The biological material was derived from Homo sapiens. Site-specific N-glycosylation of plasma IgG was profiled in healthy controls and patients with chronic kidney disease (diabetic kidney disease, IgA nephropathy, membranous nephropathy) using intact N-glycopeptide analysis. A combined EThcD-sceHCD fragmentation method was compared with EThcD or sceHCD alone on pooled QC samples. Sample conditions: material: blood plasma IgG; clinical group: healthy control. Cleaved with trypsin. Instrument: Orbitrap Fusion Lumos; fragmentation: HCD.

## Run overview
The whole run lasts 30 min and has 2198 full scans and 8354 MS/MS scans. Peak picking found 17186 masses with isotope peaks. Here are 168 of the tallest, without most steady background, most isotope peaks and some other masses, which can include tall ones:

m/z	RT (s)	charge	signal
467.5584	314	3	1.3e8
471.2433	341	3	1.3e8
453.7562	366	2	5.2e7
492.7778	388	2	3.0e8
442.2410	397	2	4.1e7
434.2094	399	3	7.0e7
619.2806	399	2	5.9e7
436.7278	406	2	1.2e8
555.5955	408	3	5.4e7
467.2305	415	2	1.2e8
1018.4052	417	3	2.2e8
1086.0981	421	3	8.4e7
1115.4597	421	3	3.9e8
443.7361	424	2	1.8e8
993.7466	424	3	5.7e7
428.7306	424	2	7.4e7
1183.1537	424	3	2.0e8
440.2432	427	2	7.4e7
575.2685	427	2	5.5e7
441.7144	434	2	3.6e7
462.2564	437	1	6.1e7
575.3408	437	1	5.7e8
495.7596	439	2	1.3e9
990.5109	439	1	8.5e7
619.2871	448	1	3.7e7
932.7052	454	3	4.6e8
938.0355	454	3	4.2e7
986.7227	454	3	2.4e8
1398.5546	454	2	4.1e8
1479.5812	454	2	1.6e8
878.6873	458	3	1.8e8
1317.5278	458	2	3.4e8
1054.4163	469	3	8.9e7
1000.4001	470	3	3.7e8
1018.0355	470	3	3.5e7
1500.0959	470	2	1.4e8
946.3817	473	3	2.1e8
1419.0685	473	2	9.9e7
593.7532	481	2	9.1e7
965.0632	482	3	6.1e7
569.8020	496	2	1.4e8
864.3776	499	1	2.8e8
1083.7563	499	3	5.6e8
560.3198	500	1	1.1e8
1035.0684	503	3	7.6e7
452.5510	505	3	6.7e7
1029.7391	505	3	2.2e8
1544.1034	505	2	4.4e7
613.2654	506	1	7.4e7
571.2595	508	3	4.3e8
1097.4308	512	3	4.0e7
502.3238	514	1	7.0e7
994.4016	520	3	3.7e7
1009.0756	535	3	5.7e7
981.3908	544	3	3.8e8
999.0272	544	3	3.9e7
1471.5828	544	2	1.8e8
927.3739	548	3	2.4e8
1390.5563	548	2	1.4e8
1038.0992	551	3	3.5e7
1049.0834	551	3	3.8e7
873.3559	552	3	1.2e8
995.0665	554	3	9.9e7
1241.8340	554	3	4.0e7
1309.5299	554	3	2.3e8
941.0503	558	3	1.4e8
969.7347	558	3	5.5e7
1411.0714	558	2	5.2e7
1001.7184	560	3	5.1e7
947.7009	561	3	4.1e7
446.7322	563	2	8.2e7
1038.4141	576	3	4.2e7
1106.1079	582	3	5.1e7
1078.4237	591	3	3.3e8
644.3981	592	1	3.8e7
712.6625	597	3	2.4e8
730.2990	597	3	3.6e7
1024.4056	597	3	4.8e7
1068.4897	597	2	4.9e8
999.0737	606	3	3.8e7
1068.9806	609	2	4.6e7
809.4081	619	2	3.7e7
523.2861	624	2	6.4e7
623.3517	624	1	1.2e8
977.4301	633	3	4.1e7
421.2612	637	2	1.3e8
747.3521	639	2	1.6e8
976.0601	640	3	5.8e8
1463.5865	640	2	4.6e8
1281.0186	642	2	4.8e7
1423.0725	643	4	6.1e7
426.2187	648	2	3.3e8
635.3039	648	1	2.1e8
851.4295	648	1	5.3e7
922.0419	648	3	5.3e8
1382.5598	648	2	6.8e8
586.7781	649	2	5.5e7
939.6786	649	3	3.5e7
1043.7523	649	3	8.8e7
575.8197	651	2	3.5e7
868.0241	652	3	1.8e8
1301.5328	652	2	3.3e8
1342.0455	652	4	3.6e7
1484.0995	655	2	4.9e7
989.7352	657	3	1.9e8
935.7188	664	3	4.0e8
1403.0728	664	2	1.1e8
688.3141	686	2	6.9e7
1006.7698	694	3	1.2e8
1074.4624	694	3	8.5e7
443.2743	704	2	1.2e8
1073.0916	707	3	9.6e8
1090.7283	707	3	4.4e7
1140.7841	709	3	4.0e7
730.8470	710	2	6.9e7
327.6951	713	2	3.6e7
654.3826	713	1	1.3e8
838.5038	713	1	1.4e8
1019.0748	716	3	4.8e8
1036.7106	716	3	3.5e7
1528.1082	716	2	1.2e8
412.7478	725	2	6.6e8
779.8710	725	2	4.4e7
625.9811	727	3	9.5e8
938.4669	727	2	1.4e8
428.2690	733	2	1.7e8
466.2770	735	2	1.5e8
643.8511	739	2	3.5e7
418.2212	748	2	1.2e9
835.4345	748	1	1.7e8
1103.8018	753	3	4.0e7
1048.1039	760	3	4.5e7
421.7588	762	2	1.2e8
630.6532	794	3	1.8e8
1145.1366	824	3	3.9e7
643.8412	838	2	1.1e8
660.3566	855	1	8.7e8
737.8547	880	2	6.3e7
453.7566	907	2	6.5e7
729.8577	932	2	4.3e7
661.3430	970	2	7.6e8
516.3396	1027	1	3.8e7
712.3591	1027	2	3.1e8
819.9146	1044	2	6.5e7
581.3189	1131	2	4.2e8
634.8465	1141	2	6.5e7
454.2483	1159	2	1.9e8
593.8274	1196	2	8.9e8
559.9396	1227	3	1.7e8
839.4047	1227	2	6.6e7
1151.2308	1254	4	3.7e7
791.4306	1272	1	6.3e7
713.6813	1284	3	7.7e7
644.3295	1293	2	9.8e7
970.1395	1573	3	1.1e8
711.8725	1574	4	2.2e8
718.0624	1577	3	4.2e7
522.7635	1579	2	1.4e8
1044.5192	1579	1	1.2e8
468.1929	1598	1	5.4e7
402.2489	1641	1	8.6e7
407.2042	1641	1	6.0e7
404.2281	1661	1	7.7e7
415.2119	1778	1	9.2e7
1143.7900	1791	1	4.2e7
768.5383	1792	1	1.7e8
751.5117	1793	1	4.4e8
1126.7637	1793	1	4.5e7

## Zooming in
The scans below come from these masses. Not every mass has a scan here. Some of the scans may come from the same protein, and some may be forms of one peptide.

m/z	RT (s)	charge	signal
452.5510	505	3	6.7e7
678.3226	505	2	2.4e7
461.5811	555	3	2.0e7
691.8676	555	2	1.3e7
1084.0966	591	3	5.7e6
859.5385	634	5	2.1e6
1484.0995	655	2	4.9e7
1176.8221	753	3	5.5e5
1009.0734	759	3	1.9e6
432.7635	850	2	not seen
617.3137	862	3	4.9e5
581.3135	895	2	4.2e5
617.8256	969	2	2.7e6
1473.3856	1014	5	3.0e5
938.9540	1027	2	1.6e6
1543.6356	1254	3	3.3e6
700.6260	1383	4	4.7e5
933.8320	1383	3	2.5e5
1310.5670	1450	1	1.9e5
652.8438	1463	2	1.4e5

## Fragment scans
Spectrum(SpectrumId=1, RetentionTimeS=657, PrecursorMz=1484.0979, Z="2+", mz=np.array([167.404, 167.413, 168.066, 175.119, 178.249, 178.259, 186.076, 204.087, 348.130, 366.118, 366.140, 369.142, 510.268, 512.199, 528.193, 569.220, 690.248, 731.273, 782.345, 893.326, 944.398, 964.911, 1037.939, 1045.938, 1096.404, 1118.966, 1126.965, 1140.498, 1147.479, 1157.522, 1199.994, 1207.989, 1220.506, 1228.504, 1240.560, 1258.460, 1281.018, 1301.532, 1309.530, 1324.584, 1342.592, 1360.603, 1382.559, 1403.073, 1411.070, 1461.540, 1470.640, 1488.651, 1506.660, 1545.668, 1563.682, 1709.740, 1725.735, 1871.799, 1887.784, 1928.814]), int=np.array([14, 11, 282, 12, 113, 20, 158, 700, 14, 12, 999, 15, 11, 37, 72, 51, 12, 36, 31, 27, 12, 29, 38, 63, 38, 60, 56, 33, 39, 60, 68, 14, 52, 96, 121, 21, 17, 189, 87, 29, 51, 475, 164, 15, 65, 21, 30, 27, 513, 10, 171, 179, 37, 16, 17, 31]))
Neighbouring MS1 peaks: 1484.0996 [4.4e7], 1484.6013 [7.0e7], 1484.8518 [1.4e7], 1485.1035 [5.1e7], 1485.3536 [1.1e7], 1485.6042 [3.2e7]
Marked peaks: -
ID: unidentified

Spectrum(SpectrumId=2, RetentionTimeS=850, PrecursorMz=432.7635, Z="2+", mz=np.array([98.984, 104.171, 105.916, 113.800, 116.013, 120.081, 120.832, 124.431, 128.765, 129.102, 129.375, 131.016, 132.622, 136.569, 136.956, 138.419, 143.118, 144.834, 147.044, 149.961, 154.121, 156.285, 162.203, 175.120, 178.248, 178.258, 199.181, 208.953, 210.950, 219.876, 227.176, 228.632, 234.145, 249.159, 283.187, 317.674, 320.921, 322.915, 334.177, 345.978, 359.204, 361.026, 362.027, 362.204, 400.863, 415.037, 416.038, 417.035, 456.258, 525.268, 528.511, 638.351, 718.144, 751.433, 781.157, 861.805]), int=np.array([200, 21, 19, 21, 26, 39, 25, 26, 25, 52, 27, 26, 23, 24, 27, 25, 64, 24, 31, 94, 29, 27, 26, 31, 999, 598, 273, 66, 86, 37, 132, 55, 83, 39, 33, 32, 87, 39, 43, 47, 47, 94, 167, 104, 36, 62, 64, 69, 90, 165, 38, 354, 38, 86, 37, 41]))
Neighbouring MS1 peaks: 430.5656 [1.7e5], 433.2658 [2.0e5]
Marked peaks: 129.102: y1-H2O+; 199.181: a2+; 227.176: b2+; 525.268: y5+; 638.351: y6+; 751.433: y7+
ID: LLLSYGAK
Confidence: long shot, 35%
Other candidates: LLLYSQK - long shot, 20%
Different peptides fit this precursor.

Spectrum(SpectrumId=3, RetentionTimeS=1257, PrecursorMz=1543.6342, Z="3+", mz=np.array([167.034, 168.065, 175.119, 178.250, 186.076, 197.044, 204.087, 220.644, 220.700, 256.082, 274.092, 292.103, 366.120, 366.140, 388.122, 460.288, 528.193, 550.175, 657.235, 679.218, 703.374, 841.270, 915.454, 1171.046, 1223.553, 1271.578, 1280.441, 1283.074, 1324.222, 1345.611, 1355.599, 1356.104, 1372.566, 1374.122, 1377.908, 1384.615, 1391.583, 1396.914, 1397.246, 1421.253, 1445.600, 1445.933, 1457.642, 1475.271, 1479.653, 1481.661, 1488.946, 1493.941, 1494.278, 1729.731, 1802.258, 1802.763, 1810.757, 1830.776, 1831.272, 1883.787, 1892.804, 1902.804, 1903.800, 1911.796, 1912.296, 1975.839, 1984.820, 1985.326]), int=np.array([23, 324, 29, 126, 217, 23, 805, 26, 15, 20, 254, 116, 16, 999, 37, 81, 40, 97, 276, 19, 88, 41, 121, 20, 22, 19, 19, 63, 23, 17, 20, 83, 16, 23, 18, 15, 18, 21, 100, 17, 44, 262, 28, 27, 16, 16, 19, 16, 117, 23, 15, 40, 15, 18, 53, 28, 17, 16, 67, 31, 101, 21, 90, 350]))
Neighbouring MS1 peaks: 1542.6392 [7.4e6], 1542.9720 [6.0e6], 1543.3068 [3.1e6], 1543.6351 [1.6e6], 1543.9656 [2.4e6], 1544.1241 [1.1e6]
Marked peaks: -
ID: unknown

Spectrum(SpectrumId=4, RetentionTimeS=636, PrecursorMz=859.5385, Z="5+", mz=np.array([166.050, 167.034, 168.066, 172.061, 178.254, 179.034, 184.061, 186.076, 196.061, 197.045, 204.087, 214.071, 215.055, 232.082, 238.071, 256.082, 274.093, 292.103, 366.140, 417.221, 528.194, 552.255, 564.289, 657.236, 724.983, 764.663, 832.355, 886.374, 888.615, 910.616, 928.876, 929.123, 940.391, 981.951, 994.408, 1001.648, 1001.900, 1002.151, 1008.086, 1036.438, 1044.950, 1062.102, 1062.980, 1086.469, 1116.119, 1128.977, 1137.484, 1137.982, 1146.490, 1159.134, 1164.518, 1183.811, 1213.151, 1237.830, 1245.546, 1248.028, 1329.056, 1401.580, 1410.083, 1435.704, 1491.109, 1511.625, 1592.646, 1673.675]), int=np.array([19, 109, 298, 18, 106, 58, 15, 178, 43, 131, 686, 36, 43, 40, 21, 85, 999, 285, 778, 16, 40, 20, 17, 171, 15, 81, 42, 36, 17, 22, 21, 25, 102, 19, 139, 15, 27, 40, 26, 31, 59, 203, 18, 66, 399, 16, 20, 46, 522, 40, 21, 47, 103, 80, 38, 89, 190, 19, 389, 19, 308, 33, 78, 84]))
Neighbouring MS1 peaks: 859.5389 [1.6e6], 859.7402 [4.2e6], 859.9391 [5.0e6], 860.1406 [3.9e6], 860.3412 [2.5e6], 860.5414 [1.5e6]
Marked peaks: -
ID: no reliable match

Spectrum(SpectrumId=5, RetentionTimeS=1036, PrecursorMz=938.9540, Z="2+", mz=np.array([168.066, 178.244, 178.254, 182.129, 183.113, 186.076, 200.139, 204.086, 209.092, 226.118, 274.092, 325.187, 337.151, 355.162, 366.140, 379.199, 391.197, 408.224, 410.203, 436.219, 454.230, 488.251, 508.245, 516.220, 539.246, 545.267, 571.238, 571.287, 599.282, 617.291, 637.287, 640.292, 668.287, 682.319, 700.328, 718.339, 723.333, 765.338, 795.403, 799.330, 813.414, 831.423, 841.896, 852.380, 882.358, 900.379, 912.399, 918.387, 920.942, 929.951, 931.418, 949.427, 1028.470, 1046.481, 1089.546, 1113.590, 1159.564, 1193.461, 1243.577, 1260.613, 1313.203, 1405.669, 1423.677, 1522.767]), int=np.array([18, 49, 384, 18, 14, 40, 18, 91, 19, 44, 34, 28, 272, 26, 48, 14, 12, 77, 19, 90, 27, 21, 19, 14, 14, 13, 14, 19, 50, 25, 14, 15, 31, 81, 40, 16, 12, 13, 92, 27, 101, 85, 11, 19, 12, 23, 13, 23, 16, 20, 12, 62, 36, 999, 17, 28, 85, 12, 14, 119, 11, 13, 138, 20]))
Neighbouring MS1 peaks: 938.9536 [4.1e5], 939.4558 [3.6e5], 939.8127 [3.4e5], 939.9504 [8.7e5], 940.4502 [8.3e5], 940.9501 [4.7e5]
Marked peaks: 209.092: b2-H2O+; 226.118: PQ internal; 325.187: PQV internal; 337.151: b3-H2O+; 355.162: b3+; 379.199: y3+; 391.197: QVY internal; 410.203: PPSQ internal; 436.219: b4-H2O+; 454.230: b4+; 488.251: PQVY internal; 508.245: y4+; 539.246: PPSQE internal; 571.238: PSQEE internal; 571.287: y10-H2O++; 599.282: b5-H2O+; 617.291: b5+; 637.287: y5+; 668.287: PPSQEE internal; 700.328: b6-H2O+; 718.339: b6+; 765.338: y6+; 813.414: b7-H2O+; 831.423: b7+; 852.380: y7+; 929.951: precursor-H2O++; 931.418: y8-H2O+; 949.427: y8+; 1028.470: y9-H2O+; 1046.481: y9+; 1159.564: y10+; 1243.577: y11-NH3+; 1260.613: y11+; 1405.669: y12-H2O+; 1423.677: y12+
ID: EPQVYTLPPSQEEMTK
Confidence: near certain, 99%

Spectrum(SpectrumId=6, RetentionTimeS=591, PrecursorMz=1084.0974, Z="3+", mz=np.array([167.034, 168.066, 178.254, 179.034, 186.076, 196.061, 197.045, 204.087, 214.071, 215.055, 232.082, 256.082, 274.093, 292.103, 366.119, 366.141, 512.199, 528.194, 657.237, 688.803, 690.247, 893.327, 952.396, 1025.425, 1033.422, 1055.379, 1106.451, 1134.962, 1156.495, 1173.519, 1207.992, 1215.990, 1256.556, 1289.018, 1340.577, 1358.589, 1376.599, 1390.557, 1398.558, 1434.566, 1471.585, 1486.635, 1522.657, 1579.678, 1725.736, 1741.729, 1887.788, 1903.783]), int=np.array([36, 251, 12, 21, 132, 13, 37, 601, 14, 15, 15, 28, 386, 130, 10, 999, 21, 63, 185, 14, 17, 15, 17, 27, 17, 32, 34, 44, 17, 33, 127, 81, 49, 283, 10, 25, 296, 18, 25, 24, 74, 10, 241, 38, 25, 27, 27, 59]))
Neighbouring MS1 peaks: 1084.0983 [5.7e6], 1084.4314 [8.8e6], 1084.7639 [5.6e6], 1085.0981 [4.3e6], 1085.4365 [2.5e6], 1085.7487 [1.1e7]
Marked peaks: -
ID: none found

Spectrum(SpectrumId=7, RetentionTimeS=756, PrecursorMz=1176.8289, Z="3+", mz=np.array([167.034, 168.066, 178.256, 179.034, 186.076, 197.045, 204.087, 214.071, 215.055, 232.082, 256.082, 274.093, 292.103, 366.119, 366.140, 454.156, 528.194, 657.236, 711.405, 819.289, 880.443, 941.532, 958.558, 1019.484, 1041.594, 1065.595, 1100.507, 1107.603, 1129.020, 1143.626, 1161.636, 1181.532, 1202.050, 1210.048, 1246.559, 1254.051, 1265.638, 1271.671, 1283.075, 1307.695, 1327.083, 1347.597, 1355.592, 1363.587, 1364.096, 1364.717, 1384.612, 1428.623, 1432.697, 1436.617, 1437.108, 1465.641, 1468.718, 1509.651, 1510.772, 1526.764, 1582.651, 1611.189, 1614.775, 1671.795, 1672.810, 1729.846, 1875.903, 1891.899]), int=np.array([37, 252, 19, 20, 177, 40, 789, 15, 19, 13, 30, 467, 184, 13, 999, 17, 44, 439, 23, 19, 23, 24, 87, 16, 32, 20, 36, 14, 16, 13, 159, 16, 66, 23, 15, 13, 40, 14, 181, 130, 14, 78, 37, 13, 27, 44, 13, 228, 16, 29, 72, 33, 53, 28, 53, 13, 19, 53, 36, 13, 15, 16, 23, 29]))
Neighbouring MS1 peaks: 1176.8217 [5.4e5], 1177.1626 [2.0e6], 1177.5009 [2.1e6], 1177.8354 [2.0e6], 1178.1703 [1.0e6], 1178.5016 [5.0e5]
Marked peaks: -
ID: no peptide assigned

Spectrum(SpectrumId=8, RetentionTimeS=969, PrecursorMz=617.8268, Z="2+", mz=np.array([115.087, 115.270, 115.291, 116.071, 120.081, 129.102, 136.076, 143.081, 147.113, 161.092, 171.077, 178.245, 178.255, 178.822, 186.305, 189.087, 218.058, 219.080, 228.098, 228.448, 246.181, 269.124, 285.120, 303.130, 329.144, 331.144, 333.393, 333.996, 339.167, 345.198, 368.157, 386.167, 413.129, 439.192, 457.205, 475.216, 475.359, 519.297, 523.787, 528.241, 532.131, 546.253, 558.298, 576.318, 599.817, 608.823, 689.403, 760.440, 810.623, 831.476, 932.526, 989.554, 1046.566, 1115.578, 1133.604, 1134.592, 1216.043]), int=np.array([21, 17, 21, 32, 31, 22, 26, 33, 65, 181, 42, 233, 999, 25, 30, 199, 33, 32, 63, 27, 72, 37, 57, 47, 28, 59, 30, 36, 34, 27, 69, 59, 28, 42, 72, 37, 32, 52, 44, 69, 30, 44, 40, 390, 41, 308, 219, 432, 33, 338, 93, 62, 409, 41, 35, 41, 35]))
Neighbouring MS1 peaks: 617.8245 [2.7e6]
Marked peaks: 115.087: AA-CO internal; 129.102: y1-H2O+; 143.081: AA internal; 147.113: y1+; 161.092: a2+; 171.077: b2-H2O+; 189.087: b2+; 218.058: GC(cam) internal; 228.098: b3-H2O+; 246.181: y2+; 285.120: b4-H2O+; 303.130: b4+; 331.144: LGC(cam) internal; 386.167: b5-H2O+; 457.205: b6-H2O+; 475.216: b6+; 519.297: y4+; 523.787: y11++; 528.241: b7-H2O+; 546.253: b7+; 558.298: y12-H2O++; 576.318: y5+; 608.823: precursor-H2O++; 689.403: y6+; 760.440: y7+; 831.476: y8+; 932.526: y9+; 989.554: y10+; 1046.566: y11+; 1133.604: y12+
ID: TSGGTAALGC(cam)LVK
Confidence: near certain, 99%

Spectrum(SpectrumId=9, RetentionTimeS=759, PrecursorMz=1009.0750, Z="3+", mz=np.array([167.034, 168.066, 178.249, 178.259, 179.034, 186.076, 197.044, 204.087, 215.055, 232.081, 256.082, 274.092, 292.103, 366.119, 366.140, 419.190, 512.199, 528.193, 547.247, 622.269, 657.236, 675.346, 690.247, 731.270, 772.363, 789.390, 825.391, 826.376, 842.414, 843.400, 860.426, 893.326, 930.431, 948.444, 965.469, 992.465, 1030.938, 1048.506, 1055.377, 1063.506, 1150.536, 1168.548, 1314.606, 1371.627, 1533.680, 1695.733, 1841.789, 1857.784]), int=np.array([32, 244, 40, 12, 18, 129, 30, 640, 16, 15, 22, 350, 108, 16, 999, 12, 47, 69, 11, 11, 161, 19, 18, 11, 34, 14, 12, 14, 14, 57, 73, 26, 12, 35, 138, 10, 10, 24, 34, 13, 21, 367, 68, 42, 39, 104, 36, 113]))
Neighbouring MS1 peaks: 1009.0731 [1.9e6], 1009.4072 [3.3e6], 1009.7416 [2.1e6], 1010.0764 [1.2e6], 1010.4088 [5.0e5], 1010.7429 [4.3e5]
Marked peaks: -
ID: not identified

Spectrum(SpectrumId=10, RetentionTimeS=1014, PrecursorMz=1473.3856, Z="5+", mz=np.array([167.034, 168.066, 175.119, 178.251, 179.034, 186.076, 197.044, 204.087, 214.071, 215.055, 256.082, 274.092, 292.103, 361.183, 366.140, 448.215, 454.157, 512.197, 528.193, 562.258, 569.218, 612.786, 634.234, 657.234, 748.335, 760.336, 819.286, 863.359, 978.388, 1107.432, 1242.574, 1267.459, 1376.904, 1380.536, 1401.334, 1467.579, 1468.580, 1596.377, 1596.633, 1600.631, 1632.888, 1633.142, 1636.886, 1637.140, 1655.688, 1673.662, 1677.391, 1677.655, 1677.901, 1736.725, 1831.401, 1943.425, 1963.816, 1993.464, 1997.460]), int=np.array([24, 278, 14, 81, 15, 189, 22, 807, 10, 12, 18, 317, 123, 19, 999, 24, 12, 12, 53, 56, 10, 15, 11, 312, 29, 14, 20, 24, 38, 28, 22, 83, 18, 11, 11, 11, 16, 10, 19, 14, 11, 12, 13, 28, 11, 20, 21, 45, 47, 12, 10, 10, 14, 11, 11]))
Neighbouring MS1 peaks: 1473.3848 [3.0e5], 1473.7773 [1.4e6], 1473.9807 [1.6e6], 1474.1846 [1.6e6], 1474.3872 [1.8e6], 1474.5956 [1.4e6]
Marked peaks: -
ID: no confident match

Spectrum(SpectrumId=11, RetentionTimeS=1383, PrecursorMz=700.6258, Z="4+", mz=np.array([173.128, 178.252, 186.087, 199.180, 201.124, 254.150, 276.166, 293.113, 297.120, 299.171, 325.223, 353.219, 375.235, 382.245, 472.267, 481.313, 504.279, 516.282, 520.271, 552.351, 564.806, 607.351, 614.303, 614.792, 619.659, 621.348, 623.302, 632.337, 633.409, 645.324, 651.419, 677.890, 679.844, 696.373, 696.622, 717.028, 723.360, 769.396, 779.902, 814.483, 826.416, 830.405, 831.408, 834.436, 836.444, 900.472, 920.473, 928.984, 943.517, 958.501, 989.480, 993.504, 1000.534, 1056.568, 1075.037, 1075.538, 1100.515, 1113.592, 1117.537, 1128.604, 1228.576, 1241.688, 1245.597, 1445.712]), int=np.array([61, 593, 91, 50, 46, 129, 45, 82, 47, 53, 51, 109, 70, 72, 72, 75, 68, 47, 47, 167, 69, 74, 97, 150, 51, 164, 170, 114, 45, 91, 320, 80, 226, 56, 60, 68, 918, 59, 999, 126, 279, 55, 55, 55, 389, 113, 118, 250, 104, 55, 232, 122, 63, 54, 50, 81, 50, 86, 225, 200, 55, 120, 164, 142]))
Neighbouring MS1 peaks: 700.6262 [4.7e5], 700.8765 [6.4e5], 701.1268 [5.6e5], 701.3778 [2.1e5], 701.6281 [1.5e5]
Marked peaks: 173.128: IS-CO internal; 186.087: GQ internal; 201.124: IS internal; 254.150: PGV internal; 276.166: y2+; 293.113: YE internal; 299.171: GQL internal; 353.219: PGVV internal; 375.235: y3+; 382.245: KPGV internal; 472.267: b9++; 504.279: y4+; 516.282: PGVVY internal; 520.271: y13+++; 552.351: b6+; 564.806: b11++; 614.303: y10-H2O++; 614.792: y10-NH3++; 619.659: y16+++; 621.348: b12++; 623.302: y10++; 632.337: y5+; 633.409: b7-H2O+; 645.324: PGVVYE internal; 651.419: b7+; 677.890: b13++; 679.844: y11++; 696.373: precursor-NH3++++; 696.622: precursor-NH3++++ isotope; 717.028: y18+++; 723.360: y12++; 769.396: y6+; 779.902: y13++; 814.483: b8+; 826.416: y7+; 834.436: y22+++; 836.444: y14++; 900.472: y15++; 920.473: y16-NH3++; 928.984: y16++; 943.517: b9+; 989.480: y8+; 993.504: y17++; 1075.037: y18++; 1075.538: y18++ isotope; 1100.515: y9-NH3+; 1117.537: y9+; 1128.604: b11+; 1228.576: y10-NH3+; 1241.688: b12+; 1245.597: y10+; 1445.712: y12+
ID: GLKPGVVYEGQLISIQQYGHQEVTR
Confidence: near certain, 99%

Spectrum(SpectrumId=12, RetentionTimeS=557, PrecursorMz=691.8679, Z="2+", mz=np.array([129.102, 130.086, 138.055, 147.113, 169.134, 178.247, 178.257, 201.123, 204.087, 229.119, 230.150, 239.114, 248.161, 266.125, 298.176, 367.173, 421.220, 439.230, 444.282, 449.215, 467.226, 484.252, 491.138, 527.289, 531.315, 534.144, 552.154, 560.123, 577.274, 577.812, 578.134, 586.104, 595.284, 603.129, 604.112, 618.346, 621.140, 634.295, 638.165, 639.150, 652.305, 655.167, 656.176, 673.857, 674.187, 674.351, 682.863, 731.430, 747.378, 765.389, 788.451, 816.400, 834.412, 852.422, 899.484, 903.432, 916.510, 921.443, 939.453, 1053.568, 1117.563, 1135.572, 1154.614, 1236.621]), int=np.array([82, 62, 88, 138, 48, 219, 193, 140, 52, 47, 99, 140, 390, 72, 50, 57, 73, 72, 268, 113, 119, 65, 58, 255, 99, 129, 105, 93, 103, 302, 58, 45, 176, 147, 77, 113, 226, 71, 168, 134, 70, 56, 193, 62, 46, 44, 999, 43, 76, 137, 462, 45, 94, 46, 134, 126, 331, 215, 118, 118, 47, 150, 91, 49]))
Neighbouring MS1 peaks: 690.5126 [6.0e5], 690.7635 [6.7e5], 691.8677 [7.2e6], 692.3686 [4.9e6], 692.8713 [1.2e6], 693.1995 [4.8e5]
Marked peaks: 129.102: y1-H2O+; 130.086: y1-NH3+; 147.113: y1+; 201.123: a2+; 229.119: b2+; 230.150: y2-H2O+; 239.114: TH internal; 248.161: y2+; 266.125: HQ internal; 298.176: PVT internal; 367.173: THQ internal; 439.230: a4+; 444.282: y4+; 449.215: b4-H2O+; 467.226: b4+; 527.289: y10++; 531.315: y5+; 577.274: b5-H2O+; 577.812: y11++; 595.284: b5+; 618.346: y6+; 634.295: b6-H2O+; 652.305: b6+; 682.863: precursor-H2O++; 731.430: y7+; 747.378: b7-H2O+; 765.389: b7+; 788.451: y8+; 834.412: b8-H2O+; 852.422: b8+; 899.484: y9-NH3+; 916.510: y9+; 921.443: b9-H2O+; 939.453: b9+; 1053.568: y10+; 1117.563: b11-H2O+; 1135.572: b11+; 1154.614: y11+; 1236.621: b12+
ID: EVTHQGLSSPVTK
Confidence: near certain, 99%

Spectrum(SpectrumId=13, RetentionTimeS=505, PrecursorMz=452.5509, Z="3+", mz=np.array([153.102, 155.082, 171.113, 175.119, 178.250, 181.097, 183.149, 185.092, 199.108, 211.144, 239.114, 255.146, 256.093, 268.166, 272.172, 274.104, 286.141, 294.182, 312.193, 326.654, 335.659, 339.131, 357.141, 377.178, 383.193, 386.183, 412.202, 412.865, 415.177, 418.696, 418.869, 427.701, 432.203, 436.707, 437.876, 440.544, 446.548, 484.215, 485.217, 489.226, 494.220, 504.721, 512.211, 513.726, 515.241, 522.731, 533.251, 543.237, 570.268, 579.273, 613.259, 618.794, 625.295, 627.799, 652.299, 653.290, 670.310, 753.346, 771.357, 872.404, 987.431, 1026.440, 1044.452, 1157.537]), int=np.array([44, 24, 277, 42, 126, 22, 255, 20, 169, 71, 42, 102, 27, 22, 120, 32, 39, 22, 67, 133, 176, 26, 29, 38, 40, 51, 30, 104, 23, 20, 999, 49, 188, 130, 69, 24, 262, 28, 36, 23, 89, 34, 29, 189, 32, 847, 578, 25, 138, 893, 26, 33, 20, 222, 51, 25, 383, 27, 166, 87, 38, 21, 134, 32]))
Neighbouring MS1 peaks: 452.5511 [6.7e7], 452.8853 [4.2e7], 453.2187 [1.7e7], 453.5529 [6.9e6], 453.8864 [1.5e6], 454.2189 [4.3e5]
Marked peaks: 171.113: a2+; 175.119: y1+; 181.097: b2-H2O+; 183.149: PL-CO internal; 199.108: b2+; 211.144: PL internal; 239.114: TH internal; 255.146: y2-NH3+; 256.093: GDT-H2O internal; 268.166: PLG internal; 272.172: y2+; 274.104: GDT internal; 286.141: LGD internal; 294.182: b3-H2O+; 312.193: b3+; 326.654: y5-H2O++; 335.659: y5++; 377.178: y6-H2O++; 383.193: PLGD internal; 386.183: y6++; 412.202: b8++; 415.177: y3-NH3+; 418.869: y11+++; 427.701: y7-H2O++; 432.203: y3+; 436.707: y7++; 446.548: precursor-H2O+++; 485.217: y8-H2O++; 494.220: y8++; 513.726: y9-H2O++; 515.241: y4-H2O+; 522.731: y9++; 533.251: y4+; 570.268: y10-H2O++; 579.273: y10++; 618.794: y11-H2O++; 627.799: y11++; 652.299: y5-H2O+; 653.290: y5-NH3+; 670.310: y5+; 753.346: y6-H2O+; 771.357: y6+; 872.404: y7+; 987.431: y8+; 1026.440: y9-H2O+; 1044.452: y9+; 1157.537: y10+
ID: TPLGDTTHTC(cam)PR
Confidence: near certain, 99%

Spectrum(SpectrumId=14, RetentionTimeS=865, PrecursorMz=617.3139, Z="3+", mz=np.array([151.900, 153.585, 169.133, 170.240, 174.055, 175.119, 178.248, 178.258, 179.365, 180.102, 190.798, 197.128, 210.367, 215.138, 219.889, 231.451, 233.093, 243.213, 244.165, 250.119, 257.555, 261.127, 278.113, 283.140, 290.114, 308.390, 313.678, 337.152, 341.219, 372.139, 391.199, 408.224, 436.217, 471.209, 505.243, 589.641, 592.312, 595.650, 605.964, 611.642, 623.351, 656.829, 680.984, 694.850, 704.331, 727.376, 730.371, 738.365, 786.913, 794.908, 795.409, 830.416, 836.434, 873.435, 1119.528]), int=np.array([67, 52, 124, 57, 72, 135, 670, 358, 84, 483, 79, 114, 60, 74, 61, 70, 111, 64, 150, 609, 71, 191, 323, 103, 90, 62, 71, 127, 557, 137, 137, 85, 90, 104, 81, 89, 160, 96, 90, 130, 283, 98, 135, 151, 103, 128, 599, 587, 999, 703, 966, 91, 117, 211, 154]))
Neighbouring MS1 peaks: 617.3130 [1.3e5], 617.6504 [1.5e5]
Marked peaks: 244.165: y2+; 250.119: a2+; 278.113: b2+; 283.140: PGQ internal; 341.219: y3+; 391.199: b3+; 611.642: precursor-NH3+++; 623.351: y6+; 694.850: y11++; 730.371: y12++; 786.913: y13++
ID: NYLAW(diox)YQQKPGQPPK
Confidence: long shot, 35%

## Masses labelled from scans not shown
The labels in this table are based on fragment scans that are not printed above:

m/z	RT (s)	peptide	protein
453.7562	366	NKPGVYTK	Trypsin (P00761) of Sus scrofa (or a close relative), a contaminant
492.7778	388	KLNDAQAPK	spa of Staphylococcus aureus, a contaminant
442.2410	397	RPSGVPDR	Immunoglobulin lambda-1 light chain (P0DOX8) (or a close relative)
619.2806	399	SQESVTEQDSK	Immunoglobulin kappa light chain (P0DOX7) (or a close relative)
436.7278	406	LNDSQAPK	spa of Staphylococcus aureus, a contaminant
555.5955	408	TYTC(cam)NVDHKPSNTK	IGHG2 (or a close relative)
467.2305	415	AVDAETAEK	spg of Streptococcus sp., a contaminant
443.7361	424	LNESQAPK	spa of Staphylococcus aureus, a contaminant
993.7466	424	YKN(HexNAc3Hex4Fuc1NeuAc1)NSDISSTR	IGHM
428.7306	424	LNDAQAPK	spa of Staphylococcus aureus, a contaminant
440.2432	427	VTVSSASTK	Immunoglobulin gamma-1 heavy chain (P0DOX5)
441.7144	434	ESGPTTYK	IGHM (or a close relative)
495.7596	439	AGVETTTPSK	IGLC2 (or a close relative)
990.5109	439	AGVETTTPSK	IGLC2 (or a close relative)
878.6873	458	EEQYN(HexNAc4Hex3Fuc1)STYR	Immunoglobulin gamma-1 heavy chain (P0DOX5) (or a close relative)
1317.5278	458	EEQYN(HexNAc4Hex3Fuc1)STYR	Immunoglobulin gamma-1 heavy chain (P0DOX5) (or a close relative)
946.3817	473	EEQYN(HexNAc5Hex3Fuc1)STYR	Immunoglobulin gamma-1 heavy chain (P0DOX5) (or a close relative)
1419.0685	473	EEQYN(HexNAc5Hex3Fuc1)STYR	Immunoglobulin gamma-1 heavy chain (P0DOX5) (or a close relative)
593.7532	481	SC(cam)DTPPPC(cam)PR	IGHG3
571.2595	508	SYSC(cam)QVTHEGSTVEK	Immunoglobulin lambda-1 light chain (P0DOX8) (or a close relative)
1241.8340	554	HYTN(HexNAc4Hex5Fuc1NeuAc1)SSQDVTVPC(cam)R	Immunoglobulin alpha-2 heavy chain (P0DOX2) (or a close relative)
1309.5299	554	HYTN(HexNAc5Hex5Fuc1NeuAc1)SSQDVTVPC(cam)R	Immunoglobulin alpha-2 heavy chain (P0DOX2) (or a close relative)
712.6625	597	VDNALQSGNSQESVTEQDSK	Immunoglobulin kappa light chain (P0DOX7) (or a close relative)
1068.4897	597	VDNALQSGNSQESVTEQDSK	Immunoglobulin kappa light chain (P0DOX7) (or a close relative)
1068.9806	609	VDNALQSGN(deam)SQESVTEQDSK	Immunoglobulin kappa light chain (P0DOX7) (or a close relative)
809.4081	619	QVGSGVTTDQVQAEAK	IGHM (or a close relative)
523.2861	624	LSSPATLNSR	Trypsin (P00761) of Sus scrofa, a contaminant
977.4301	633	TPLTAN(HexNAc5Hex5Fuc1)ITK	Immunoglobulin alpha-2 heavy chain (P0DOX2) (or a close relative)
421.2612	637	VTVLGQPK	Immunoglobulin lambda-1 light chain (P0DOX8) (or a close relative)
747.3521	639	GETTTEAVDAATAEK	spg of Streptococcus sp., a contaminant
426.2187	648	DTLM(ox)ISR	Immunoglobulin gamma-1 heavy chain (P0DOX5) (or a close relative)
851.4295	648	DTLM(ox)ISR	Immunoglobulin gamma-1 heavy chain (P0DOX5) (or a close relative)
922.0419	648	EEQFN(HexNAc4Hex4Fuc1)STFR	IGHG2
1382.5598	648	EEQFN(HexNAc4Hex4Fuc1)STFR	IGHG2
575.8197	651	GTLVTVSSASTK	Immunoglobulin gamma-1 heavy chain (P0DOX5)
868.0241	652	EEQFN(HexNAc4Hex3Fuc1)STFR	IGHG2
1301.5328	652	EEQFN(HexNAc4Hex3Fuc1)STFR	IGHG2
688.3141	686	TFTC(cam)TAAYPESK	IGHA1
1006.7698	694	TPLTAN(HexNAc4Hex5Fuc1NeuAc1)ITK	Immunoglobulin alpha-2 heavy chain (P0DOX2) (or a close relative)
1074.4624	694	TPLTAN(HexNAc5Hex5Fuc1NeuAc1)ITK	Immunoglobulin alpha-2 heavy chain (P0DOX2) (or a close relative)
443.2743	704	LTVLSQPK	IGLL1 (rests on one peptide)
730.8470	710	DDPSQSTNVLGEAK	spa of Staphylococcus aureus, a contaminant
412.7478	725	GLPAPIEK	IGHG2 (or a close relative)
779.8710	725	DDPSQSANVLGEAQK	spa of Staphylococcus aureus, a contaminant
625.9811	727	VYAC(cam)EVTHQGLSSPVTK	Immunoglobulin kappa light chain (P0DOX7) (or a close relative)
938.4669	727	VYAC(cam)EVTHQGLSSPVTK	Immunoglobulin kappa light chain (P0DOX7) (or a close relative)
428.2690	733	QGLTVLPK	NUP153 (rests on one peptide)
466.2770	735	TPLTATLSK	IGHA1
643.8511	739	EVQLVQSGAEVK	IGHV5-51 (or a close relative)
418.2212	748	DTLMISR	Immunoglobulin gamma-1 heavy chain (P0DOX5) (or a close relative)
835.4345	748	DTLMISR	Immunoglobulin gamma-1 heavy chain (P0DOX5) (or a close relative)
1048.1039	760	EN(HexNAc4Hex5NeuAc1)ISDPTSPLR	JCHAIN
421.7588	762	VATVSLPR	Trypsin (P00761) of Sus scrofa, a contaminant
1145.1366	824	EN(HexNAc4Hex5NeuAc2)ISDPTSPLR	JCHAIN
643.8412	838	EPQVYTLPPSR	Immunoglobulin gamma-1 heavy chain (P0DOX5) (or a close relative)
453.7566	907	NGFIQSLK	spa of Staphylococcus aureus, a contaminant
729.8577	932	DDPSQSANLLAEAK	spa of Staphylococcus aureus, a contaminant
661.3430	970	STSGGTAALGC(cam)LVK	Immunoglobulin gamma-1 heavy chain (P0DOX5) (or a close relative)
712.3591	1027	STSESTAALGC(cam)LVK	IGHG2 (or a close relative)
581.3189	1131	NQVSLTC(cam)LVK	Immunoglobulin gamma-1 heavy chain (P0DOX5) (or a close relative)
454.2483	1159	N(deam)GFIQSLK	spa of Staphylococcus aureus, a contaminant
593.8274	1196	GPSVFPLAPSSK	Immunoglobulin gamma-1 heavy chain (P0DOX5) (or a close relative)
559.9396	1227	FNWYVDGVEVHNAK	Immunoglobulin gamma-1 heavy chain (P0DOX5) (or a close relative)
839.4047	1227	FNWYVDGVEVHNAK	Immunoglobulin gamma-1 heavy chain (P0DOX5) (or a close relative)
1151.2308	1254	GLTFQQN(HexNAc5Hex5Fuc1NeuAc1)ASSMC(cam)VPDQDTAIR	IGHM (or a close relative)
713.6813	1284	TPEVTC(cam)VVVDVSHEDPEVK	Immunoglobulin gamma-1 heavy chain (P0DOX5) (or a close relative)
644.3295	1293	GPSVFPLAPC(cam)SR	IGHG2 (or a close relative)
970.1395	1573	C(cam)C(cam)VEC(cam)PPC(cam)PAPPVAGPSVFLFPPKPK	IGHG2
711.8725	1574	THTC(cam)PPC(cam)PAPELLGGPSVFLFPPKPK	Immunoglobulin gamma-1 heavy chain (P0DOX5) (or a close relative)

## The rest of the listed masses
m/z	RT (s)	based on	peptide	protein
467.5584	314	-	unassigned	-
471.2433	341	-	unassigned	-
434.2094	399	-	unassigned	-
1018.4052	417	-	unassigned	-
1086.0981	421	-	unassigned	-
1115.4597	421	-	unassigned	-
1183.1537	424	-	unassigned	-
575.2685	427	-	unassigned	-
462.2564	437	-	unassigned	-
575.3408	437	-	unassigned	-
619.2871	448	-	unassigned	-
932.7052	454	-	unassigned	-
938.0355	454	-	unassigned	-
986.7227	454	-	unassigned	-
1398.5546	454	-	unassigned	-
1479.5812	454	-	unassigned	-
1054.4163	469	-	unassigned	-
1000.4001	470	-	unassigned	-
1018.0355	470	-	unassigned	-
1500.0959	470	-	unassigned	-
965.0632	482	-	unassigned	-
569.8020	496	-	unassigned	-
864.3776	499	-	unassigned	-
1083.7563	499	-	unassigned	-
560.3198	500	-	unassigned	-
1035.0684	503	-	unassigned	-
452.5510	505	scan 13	TPLGDTTHTC(cam)PR	IGHG3
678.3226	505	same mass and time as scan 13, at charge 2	TPLGDTTHTC(cam)PR	IGHG3
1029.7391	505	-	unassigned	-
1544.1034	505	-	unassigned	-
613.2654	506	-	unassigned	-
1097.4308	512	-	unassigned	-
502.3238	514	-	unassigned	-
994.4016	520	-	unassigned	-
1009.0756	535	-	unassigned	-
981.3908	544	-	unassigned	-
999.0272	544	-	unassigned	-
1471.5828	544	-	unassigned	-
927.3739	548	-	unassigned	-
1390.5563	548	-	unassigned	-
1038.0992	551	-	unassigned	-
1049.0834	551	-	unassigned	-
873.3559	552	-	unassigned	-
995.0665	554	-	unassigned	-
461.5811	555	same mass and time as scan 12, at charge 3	EVTHQGLSSPVTK	Immunoglobulin kappa light chain (P0DOX7) (or a close relative)
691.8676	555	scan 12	EVTHQGLSSPVTK	Immunoglobulin kappa light chain (P0DOX7) (or a close relative)
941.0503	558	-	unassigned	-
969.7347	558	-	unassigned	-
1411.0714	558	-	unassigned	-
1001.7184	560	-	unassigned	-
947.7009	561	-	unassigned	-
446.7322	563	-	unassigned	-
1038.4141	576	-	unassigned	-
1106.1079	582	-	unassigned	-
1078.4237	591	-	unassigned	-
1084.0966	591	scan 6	unassigned	-
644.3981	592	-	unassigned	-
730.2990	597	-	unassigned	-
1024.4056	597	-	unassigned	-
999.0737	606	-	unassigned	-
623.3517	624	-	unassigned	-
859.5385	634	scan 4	unassigned	-
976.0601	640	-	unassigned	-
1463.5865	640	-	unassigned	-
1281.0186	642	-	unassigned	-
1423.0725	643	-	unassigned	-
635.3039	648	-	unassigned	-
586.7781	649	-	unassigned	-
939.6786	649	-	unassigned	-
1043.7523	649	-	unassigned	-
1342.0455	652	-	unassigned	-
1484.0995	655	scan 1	unassigned	-
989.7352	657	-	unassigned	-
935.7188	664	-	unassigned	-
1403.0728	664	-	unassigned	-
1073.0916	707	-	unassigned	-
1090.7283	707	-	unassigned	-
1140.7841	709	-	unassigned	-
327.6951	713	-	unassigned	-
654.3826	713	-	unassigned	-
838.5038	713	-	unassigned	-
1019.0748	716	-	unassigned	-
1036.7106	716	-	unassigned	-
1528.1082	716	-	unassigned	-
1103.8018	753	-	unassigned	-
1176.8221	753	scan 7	unassigned	-
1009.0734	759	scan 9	unassigned	-
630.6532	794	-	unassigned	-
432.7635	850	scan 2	LLLSYGAK (only a guess)	-
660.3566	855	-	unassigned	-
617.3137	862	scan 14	NYLAW(diox)YQQKPGQPPK (only a guess)	IGKV4-1, if the peptide is right
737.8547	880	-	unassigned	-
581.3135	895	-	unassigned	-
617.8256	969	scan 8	TSGGTAALGC(cam)LVK	Immunoglobulin gamma-1 heavy chain (P0DOX5) (or a close relative)
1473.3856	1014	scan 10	unassigned	-
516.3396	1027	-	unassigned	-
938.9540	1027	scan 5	EPQVYTLPPSQEEMTK	IGHG4
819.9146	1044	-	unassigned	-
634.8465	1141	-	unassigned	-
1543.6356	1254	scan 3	unassigned	-
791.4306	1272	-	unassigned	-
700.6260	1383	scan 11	GLKPGVVYEGQLISIQQYGHQEVTR	FN1
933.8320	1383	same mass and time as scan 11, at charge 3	GLKPGVVYEGQLISIQQYGHQEVTR	FN1
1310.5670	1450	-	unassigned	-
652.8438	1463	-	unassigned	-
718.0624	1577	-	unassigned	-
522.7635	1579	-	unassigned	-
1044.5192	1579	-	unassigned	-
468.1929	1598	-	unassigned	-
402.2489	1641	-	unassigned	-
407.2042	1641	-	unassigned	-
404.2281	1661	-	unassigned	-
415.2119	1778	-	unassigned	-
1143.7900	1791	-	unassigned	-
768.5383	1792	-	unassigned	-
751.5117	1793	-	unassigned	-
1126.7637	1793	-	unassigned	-